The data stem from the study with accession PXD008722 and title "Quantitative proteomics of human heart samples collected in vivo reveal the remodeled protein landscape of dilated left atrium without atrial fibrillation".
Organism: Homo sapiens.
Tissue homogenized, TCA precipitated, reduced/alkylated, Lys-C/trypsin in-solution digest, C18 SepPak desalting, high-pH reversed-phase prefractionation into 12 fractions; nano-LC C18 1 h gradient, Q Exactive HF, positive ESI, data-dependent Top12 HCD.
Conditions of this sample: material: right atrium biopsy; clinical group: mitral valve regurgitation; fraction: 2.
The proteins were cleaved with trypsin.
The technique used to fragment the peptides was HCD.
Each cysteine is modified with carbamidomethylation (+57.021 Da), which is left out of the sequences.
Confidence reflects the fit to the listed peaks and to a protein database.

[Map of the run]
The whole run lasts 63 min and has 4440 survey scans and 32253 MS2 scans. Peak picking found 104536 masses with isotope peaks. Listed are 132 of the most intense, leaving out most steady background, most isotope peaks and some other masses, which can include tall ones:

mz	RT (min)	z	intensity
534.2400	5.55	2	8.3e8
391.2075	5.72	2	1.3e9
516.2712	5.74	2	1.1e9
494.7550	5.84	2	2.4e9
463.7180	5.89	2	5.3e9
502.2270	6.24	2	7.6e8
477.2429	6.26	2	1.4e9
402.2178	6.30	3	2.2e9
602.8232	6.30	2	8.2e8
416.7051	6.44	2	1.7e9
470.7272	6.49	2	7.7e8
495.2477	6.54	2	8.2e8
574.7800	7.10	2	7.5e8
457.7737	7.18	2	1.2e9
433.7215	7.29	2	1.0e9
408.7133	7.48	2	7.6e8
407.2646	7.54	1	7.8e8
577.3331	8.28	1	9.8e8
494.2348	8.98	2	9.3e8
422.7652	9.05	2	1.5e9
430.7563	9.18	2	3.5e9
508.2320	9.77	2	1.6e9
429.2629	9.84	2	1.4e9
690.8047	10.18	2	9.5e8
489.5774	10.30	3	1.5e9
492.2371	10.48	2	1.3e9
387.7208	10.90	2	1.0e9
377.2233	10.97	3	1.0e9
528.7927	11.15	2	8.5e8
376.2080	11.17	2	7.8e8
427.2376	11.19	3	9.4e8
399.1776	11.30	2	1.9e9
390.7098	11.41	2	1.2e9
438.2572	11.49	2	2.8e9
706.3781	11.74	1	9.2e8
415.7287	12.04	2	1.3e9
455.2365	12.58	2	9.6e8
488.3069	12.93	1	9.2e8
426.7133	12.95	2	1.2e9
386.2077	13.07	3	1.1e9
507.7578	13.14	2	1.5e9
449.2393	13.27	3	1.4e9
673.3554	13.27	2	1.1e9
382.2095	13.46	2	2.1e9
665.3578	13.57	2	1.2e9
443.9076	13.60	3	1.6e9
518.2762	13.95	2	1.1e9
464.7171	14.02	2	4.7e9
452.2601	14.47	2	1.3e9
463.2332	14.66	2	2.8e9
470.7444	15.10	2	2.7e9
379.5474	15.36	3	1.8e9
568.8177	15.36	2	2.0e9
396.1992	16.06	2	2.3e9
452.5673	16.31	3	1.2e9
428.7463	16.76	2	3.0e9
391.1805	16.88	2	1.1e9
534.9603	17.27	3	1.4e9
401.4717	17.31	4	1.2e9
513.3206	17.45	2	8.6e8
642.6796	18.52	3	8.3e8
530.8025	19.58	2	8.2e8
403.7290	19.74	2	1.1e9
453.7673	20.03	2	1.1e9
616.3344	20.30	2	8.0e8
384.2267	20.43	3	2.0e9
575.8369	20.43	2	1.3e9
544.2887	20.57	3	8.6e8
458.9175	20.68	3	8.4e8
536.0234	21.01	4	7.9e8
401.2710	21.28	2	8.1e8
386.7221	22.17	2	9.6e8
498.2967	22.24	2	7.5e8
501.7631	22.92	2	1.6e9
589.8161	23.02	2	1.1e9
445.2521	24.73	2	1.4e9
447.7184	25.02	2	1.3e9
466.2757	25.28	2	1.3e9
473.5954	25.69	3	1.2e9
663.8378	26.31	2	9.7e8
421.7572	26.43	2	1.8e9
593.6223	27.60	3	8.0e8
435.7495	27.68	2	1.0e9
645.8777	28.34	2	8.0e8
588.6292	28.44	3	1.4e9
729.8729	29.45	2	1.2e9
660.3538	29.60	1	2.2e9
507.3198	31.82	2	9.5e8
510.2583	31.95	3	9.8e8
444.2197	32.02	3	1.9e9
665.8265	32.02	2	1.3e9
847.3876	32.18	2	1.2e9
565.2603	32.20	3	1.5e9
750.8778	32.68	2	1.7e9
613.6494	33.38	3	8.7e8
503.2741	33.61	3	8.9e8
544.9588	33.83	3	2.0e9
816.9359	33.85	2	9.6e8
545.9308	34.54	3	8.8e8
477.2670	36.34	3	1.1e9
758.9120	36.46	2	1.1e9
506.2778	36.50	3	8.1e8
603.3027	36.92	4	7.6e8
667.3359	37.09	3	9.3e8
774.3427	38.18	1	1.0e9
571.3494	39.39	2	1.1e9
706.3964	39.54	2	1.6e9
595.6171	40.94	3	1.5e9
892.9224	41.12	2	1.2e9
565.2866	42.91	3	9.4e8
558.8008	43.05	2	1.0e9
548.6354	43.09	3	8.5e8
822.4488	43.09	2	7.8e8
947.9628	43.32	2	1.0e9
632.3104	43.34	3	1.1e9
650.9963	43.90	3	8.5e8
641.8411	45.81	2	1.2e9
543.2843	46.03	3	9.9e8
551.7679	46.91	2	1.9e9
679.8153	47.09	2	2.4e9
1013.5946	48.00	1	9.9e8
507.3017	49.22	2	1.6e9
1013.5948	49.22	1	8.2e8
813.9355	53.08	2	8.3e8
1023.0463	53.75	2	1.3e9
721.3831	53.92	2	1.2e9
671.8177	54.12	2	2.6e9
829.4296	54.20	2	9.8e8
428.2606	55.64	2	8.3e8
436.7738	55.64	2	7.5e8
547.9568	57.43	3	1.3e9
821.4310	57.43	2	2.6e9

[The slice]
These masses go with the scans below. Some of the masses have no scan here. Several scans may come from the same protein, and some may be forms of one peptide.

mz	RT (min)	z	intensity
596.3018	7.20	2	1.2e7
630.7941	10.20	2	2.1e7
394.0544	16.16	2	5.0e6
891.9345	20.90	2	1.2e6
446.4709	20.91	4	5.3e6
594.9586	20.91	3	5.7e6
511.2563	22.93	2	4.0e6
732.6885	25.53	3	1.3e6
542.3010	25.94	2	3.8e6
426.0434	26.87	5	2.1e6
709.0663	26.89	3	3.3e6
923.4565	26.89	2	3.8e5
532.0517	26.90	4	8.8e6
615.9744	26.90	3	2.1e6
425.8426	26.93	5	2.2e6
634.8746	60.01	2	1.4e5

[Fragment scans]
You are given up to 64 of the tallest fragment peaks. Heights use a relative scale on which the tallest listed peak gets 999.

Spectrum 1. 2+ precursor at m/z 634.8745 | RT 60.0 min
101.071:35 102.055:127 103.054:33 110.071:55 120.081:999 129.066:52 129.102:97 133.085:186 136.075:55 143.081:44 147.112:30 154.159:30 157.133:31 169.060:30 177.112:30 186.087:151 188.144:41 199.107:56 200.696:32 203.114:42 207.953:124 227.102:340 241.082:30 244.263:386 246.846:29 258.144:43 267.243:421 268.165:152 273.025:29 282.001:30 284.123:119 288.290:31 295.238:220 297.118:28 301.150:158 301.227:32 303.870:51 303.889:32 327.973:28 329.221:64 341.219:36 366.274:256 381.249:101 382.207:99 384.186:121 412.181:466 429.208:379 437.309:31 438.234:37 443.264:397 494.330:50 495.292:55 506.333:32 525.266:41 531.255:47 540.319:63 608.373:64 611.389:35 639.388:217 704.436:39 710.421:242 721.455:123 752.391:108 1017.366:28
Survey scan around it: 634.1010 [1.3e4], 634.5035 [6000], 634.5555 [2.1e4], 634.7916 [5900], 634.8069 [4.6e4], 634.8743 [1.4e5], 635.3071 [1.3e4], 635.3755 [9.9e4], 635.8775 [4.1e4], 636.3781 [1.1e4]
Match: no reliable match

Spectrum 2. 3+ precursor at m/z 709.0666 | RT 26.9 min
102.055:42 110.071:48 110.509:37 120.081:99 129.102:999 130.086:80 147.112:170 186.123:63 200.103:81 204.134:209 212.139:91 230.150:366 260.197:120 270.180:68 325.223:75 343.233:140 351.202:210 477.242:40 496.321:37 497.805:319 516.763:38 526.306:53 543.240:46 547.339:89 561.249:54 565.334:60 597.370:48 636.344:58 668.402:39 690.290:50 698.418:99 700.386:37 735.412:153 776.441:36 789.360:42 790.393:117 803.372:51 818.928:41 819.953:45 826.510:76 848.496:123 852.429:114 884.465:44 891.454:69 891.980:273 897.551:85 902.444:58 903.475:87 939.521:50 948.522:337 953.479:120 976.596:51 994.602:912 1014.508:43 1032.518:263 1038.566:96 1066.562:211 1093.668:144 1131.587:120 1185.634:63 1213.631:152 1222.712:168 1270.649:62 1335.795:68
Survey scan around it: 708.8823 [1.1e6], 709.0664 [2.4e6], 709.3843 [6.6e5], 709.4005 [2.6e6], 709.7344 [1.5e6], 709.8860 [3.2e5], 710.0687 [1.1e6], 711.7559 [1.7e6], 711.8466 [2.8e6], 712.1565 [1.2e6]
Match: TKLGSSSEIEVPAKTTHVLK - confident, 99%
From: MICOS complex subunit MIC27 (APOOL, Q6UXV4)
Peak labels: immonium E (102.055) | immonium H (110.071) | y1-H2O (129.102) | y1-NH3 (130.086) | y1 (147.112) | b2-H2O (212.139) | b2 (230.150) | y2 (260.197) | b3-H2O (325.223) | b3 (343.233) | y4 (496.321) | y9²⁺ (497.805) | b10²⁺ (516.763) | y10²⁺ (547.339) | y5 (597.370) | PAKTTH internal (636.344) | y12²⁺ (668.402) | y6 (698.418) | y14²⁺ (776.441) | b8 (790.393) | y15²⁺ (819.953) | y7 (826.510) | y17²⁺ (891.980) | y8 (897.551) | b9 (903.475) | y18-H2O²⁺ (939.521) | y18²⁺ (948.522) | y9-H2O (976.596) | y9 (994.602) | b10-H2O (1014.508) | b10 (1032.518) | y10 (1093.668) | b11 (1131.587) | y11 (1222.712) | y12 (1335.795)
Apparently also in the isolation window: AQVARPGGDTIFGK (2+, m/z 708.88): b2 (200.103) | y2 (204.134) | y3 (351.202) | b5 (526.306) | y5 (565.334) | b9 (852.429) | y9 (891.454) | b10 (953.479) | b11 (1066.562) | b12 (1213.631) | b13 (1270.649)

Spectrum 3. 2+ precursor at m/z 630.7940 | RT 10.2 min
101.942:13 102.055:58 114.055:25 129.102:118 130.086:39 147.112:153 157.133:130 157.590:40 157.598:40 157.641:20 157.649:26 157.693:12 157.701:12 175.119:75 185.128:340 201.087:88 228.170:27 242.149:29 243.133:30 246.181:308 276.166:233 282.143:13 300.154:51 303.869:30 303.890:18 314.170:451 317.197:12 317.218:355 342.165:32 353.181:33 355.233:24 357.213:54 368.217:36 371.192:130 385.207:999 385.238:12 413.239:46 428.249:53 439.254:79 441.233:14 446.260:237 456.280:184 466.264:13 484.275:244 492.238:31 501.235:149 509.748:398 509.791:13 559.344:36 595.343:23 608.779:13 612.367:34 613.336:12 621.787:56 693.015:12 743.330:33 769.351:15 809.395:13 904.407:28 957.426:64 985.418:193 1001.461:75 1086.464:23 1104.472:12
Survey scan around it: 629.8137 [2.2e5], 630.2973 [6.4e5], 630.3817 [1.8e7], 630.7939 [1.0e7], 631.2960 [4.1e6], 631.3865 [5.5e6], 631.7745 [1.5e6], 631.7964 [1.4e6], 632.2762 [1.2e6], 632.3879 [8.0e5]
Match: (ac)-AEPGSRESETR - confident, 99%
From: Isoform 2 of 3-mercaptopyruvate sulfurtransferase (MPST, P25325-2)
Peak labels: immonium E (102.055) | b1 (114.055) | y1 (175.119) | y2 (276.166) | y4 (492.238) | y9-NH3²⁺ (501.235) | y9²⁺ (509.748) | prec-H2O²⁺ (621.787) | b7 (769.351) | y8-NH3 (904.407) | a9 (957.426) | b9 (985.418) | y9-NH3 (1001.461) | b10 (1086.464)

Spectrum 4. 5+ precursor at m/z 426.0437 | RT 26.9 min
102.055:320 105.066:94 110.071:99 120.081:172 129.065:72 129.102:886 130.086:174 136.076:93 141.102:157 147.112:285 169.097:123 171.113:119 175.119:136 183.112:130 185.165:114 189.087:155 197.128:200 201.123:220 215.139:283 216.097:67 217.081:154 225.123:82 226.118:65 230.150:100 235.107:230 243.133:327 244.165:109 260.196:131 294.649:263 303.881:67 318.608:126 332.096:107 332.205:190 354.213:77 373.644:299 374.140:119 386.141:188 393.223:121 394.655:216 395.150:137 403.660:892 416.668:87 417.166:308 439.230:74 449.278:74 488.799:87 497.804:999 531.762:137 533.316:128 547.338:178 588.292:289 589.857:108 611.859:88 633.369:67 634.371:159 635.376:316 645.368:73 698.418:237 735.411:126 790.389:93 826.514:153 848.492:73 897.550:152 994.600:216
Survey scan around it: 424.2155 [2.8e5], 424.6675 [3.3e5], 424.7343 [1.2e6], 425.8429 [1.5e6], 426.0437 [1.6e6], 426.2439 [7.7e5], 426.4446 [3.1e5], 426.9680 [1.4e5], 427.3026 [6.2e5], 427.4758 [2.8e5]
Match: TKLGSSSEIEVPAKTTHVLK selected as M+1 - confident, 99%
From: MICOS complex subunit MIC27 (APOOL, Q6UXV4)
Peak labels: immonium E (102.055) | immonium H (110.071) | y1-H2O (129.102) | y1-NH3 (130.086) | y1 (147.112) | b2 (230.150) | y2 (260.196) | y9³⁺ (332.205) | TTHV internal (439.230) | y8²⁺ (449.278) | y9-H2O²⁺ (488.799) | y9²⁺ (497.804) | y10²⁺ (547.338) | y11²⁺ (611.859) | y6 (698.418) | b8 (790.389) | y7 (826.514) | y8 (897.550) | y9 (994.600)

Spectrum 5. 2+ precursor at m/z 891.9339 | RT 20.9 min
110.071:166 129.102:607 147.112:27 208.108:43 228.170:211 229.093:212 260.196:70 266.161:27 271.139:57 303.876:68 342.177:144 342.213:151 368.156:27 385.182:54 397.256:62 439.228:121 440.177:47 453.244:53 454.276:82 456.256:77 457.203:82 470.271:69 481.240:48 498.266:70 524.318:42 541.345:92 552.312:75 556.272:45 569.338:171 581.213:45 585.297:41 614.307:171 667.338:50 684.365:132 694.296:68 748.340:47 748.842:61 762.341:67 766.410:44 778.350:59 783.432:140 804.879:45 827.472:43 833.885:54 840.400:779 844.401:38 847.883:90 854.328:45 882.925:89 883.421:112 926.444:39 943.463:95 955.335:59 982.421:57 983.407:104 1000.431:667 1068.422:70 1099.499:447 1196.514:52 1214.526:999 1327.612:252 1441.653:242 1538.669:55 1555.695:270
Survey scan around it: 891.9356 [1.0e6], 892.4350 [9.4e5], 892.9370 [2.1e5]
Match: VKNNIDVCPECGHLK - confident, 99%
From: Large ribosomal subunit protein bL32m (MRPL32, Q9BYC8)
Peak labels: immonium H (110.071) | y1-H2O (129.102) | y1 (147.112) | b2 (228.170) | NN internal (229.093) | y2 (260.196) | NNI internal (342.177) | b3 (342.213) | y3 (397.256) | b4-NH3 (439.228) | y4 (454.276) | b4 (456.256) | NNID internal (457.203) | KNNI internal (470.271) | a5 (541.345) | b5-NH3 (552.312) | b5 (569.338) | PECGH internal (581.213) | y5 (614.307) | b6-NH3 (667.338) | b6 (684.365) | PECGHL internal (694.296) | b13²⁺ (762.341) | b7-NH3 (766.410) | y13²⁺ (778.350) | b7 (783.432) | y14-NH3²⁺ (833.885) | y7 (840.400) | prec-H2O²⁺ (882.925) | prec-NH3²⁺ (883.421) | b8-NH3 (926.444) | b8 (943.463) | y8-H2O (982.421) | y8-NH3 (983.407) | y8 (1000.431) | y9 (1099.499) | y10-H2O (1196.514) | y10 (1214.526) | y11 (1327.612) | y12 (1441.653) | y13-NH3 (1538.669) | y13 (1555.695)

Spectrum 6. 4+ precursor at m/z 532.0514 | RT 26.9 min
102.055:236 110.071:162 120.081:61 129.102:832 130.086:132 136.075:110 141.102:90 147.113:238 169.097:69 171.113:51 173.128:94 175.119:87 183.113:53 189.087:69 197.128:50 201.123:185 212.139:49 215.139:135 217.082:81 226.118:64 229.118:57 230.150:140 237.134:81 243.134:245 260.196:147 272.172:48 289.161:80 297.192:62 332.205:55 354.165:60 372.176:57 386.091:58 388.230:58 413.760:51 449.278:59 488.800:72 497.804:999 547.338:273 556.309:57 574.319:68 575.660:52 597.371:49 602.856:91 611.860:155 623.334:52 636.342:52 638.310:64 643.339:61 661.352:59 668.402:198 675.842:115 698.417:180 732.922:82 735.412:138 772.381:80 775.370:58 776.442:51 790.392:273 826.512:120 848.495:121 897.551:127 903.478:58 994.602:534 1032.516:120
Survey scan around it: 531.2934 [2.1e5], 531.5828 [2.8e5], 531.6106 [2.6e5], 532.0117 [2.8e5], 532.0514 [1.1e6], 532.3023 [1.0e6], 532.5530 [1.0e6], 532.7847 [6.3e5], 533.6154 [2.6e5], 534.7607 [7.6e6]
The same neutral mass as scan 2, in a different charge state and at about the same time. The peaks in common include scan 2's y6, y7, y8, y9, y9²⁺, y10²⁺, y12²⁺ and y14²⁺.
Match: TKLGSSSEIEVPAKTTHVLK - confident, 99%
From: MICOS complex subunit MIC27 (APOOL, Q6UXV4)
Peak labels: immonium E (102.055) | immonium H (110.071) | y1-H2O (129.102) | y1-NH3 (130.086) | PA-CO internal (141.102) | y1 (147.113) | PA internal (169.097) | LG internal (171.113) | SE-CO internal (189.087) | VP internal (197.128) | EV-CO internal (201.123) | b2-H2O (212.139) | EI-CO internal (215.139) | SE internal (217.082) | EV internal (229.118) | b2 (230.150) | HV internal (237.134) | EI internal (243.134) | y2 (260.196) | PAK internal (297.192) | y9³⁺ (332.205) | EIE-H2O internal (354.165) | EIE internal (372.176) | y7²⁺ (413.760) | y8²⁺ (449.278) | y9-H2O²⁺ (488.800) | y9²⁺ (497.804) | y10²⁺ (547.338) | b6-H2O (556.309) | b6 (574.319) | y5 (597.371) | y11-H2O²⁺ (602.856) | y11²⁺ (611.860) | PAKTTH internal (636.342) | b7-H2O (643.339) | b7 (661.352) | y12²⁺ (668.402) | y6 (698.417) | y13²⁺ (732.922) | b8-H2O (772.381) | y14²⁺ (776.442) | b8 (790.392) | y7 (826.512) | y8 (897.551) | b9 (903.478) | y9 (994.602) | b10 (1032.516)

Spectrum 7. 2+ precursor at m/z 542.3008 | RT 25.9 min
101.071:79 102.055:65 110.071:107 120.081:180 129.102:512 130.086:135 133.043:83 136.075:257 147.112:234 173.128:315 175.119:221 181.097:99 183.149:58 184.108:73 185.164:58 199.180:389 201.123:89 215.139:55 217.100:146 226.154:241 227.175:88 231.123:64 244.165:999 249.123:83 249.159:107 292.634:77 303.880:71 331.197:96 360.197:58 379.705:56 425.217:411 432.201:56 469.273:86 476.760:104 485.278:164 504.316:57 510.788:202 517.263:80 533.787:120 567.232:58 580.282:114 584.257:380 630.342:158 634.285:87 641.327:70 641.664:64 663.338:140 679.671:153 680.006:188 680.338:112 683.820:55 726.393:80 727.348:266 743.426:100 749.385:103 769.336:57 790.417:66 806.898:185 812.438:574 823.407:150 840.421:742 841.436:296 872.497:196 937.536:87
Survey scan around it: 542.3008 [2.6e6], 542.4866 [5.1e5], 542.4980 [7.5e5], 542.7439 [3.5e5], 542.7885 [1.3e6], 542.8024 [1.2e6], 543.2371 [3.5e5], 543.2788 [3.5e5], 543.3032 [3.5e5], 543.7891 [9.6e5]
Match: NPPRDFLPK - confident, 99%
From: MICOS complex subunit MIC27 (APOOL, Q6UXV4)
Peak labels: immonium F (120.081) | y1-H2O (129.102) | y1-NH3 (130.086) | y1 (147.112) | a2 (184.108) | y2-H2O (226.154) | y2 (244.165) | y8-NH3²⁺ (476.760) | y8²⁺ (485.278) | y4 (504.316) | prec-NH3²⁺ (533.787) | b5 (580.282) | PPRDFL internal (726.393) | b6 (727.348) | b7-NH3 (823.407) | y7 (872.497)
Apparently also in the isolation window: M(ox)PPLIADSPK (2+, m/z 542.79): y3 (331.197) | y5 (517.263) | y6 (630.342) | y7 (743.426) | y9 (937.536)

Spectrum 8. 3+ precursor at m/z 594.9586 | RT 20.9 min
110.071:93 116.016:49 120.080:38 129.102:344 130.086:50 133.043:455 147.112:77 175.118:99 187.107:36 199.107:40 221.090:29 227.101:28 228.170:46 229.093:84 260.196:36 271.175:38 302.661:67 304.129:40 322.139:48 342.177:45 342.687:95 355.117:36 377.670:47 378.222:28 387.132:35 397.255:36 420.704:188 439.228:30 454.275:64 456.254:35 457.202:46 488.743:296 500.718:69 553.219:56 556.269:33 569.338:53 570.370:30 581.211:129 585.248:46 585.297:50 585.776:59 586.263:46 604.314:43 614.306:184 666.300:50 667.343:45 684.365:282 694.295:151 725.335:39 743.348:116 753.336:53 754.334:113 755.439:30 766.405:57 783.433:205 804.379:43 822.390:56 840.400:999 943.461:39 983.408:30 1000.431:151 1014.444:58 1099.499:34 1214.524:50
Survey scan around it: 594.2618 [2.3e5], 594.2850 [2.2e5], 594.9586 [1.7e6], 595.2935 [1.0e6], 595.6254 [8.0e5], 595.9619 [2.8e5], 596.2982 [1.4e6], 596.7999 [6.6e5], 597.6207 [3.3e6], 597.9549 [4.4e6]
The same neutral mass as scan 5, at another charge and at about the same time. The peaks in common include that scan's y2, y3, y4, y5, y7, y8, y9 and y10.
Match: VKNNIDVCPECGHLK - confident, 99%
From: Large ribosomal subunit protein bL32m (MRPL32, Q9BYC8)
Peak labels: immonium H (110.071) | y1-H2O (129.102) | y1-NH3 (130.086) | immonium C(cam) (133.043) | y1 (147.112) | PE-CO internal (199.107) | PE internal (227.101) | b2 (228.170) | NN internal (229.093) | y2 (260.196) | NNI internal (342.177) | b6²⁺ (342.687) | CGH internal (355.117) | CPE internal (387.132) | y3 (397.255) | y7²⁺ (420.704) | b4-NH3 (439.228) | y4 (454.275) | b4 (456.254) | NNID internal (457.202) | y8²⁺ (500.718) | b5 (569.338) | PECGH internal (581.211) | y5 (614.306) | b6-NH3 (667.343) | b6 (684.365) | PECGHL internal (694.295) | y6-H2O (725.335) | y6 (743.348) | b13-H2O²⁺ (753.336) | a7 (755.439) | b7-NH3 (766.405) | b7 (783.433) | y7-H2O (822.390) | y7 (840.400) | b8 (943.461) | y8-NH3 (983.408) | y8 (1000.431) | y9 (1099.499) | y10 (1214.524)

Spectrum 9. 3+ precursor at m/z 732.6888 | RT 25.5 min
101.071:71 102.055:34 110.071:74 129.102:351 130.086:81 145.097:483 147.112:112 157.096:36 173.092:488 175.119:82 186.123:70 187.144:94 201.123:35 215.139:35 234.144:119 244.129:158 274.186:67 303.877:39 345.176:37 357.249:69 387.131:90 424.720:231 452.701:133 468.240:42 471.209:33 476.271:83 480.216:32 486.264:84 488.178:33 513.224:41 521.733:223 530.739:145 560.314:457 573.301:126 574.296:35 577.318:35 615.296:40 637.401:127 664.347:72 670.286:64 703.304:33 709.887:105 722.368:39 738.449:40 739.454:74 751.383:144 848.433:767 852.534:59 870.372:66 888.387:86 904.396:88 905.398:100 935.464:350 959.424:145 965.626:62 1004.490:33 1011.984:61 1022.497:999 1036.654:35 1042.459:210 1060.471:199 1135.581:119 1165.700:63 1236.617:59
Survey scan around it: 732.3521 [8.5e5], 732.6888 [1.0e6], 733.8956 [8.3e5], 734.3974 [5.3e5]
Match: TAANKSPCETISSPSSTLESK selected as M+1 - confident, 99%
From: Protein TANC1 (TANC1, Q9C0D5)
Peak labels: immonium E (102.055) | y1-H2O (129.102) | y1-NH3 (130.086) | a2 (145.097) | y1 (147.112) | b2 (173.092) | TI-CO internal (187.144) | IS internal (201.123) | TI internal (215.139) | y2 (234.144) | b3 (244.129) | y3-H2O (345.176) | PCE internal (387.131) | y8²⁺ (424.720) | y9²⁺ (468.240) | b9-H2O²⁺ (471.209) | y4 (476.271) | b9²⁺ (480.216) | b5 (486.264) | PCET internal (488.178) | b10-H2O²⁺ (521.733) | b10²⁺ (530.739) | b6 (573.301) | y5 (577.318) | PSSTLE internal (615.296) | y6 (664.347) | y7 (751.383) | y8 (848.433) | y9 (935.464) | b9 (959.424) | y10-H2O (1004.490) | y19²⁺ (1011.984) | y10 (1022.497) | b10-H2O (1042.459) | b10 (1060.471) | y11 (1135.581)

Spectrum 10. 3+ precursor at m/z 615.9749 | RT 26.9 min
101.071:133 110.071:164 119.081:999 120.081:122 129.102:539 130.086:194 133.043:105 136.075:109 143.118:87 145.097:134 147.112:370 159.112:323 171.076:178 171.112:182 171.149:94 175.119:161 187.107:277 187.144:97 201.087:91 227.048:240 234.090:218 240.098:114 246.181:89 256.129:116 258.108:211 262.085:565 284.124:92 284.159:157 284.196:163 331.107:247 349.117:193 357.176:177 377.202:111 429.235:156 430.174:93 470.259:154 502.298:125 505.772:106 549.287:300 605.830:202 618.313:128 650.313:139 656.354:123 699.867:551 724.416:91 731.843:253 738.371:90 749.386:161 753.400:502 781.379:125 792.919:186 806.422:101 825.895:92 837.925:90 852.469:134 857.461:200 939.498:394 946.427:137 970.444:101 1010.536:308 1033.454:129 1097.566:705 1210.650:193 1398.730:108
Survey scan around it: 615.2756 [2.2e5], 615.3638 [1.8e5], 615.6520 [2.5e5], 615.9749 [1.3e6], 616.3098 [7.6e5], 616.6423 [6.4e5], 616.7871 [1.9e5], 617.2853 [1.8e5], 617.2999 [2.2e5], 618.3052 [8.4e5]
Match: TCSVSTLSASVHNGAQVK - confident, 99%
From: Protein TANC1 (TANC1, Q9C0D5)
Peak labels: immonium Q (101.071) | immonium H (110.071) | y1-H2O (129.102) | y1-NH3 (130.086) | immonium C(cam) (133.043) | y1 (147.112) | SV-CO internal (159.112) | SV internal (187.107) | a2 (234.090) | y2 (246.181) | b2 (262.085) | b3-H2O (331.107) | b3 (349.117) | y7²⁺ (377.202) | b4-H2O (430.174) | y5 (502.298) | y10²⁺ (505.772) | y11²⁺ (549.287) | y12²⁺ (605.830) | y13²⁺ (656.354) | y14²⁺ (699.867) | y7 (753.400) | y16²⁺ (792.919) | y8 (852.469) | y9 (939.498) | y10 (1010.536) | y11 (1097.566) | y12 (1210.650) | y14 (1398.730)

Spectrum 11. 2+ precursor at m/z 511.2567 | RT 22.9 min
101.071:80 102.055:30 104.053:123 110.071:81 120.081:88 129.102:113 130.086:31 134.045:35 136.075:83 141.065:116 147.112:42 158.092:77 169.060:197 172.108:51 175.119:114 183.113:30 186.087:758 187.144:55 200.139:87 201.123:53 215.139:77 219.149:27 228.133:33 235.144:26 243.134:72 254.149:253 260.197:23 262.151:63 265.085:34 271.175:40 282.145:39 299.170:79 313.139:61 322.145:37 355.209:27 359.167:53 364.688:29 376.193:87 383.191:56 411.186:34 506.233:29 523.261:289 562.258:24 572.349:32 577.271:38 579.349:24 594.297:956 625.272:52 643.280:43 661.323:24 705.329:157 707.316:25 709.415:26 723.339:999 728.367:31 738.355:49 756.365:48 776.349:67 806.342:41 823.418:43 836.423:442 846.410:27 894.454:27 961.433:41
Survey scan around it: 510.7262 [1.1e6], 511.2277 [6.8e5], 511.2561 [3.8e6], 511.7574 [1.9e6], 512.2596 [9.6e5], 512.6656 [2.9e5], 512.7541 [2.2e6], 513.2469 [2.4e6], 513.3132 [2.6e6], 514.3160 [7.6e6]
Match: ANIEAFNSR - confident, 99%
From: Striatin-interacting protein 2 (STRIP2, Q9ULQ0)
Peak labels: immonium E (102.055) | immonium F (120.081) | a2 (158.092) | b2-NH3 (169.060) | y1 (175.119) | b2 (186.087) | NI-CO internal (200.139) | IE-CO internal (215.139) | NI internal (228.133) | IE internal (243.134) | y2 (262.151) | a3 (271.175) | b3-NH3 (282.145) | b3 (299.170) | y3-NH3 (359.167) | y3 (376.193) | b4-NH3 (411.186) | y4-NH3 (506.233) | y4 (523.261) | y5-NH3 (577.271) | y5 (594.297) | y6-H2O (705.329) | y6 (723.339) | y7 (836.423)

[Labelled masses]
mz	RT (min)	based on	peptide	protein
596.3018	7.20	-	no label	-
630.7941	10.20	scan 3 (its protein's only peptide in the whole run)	(ac)-AEPGSRESETR	MPST (rests on one peptide)
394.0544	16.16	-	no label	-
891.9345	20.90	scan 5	VKNNIDVCPECGHLK	MRPL32
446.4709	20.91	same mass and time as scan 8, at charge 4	VKNNIDVCPECGHLK	MRPL32
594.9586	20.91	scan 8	VKNNIDVCPECGHLK	MRPL32
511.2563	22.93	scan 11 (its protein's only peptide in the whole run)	ANIEAFNSR	STRIP2 (rests on one peptide)
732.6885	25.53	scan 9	TAANKSPCETISSPSSTLESK selected as M+1	TANC1
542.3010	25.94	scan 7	NPPRDFLPK	APOOL
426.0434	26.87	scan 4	TKLGSSSEIEVPAKTTHVLK selected as M+1	APOOL
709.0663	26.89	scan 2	TKLGSSSEIEVPAKTTHVLK	APOOL
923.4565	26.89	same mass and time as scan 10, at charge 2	TCSVSTLSASVHNGAQVK	TANC1
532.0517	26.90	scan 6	TKLGSSSEIEVPAKTTHVLK	APOOL
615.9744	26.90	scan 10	TCSVSTLSASVHNGAQVK	TANC1
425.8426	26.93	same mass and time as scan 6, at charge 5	TKLGSSSEIEVPAKTTHVLK	APOOL
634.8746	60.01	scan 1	no label	-

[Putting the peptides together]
- Scans 2, 4, 6 and 7: 2 peptides of MICOS complex subunit MIC27 (APOOL, Q6UXV4). These scans cover residues 106-114 and 199-218 of its 268 residues.
- Scans 9 and 10: 2 peptides of Protein TANC1 (TANC1, Q9C0D5). These scans cover residues 202-222 and 1784-1801 of its 1861 residues.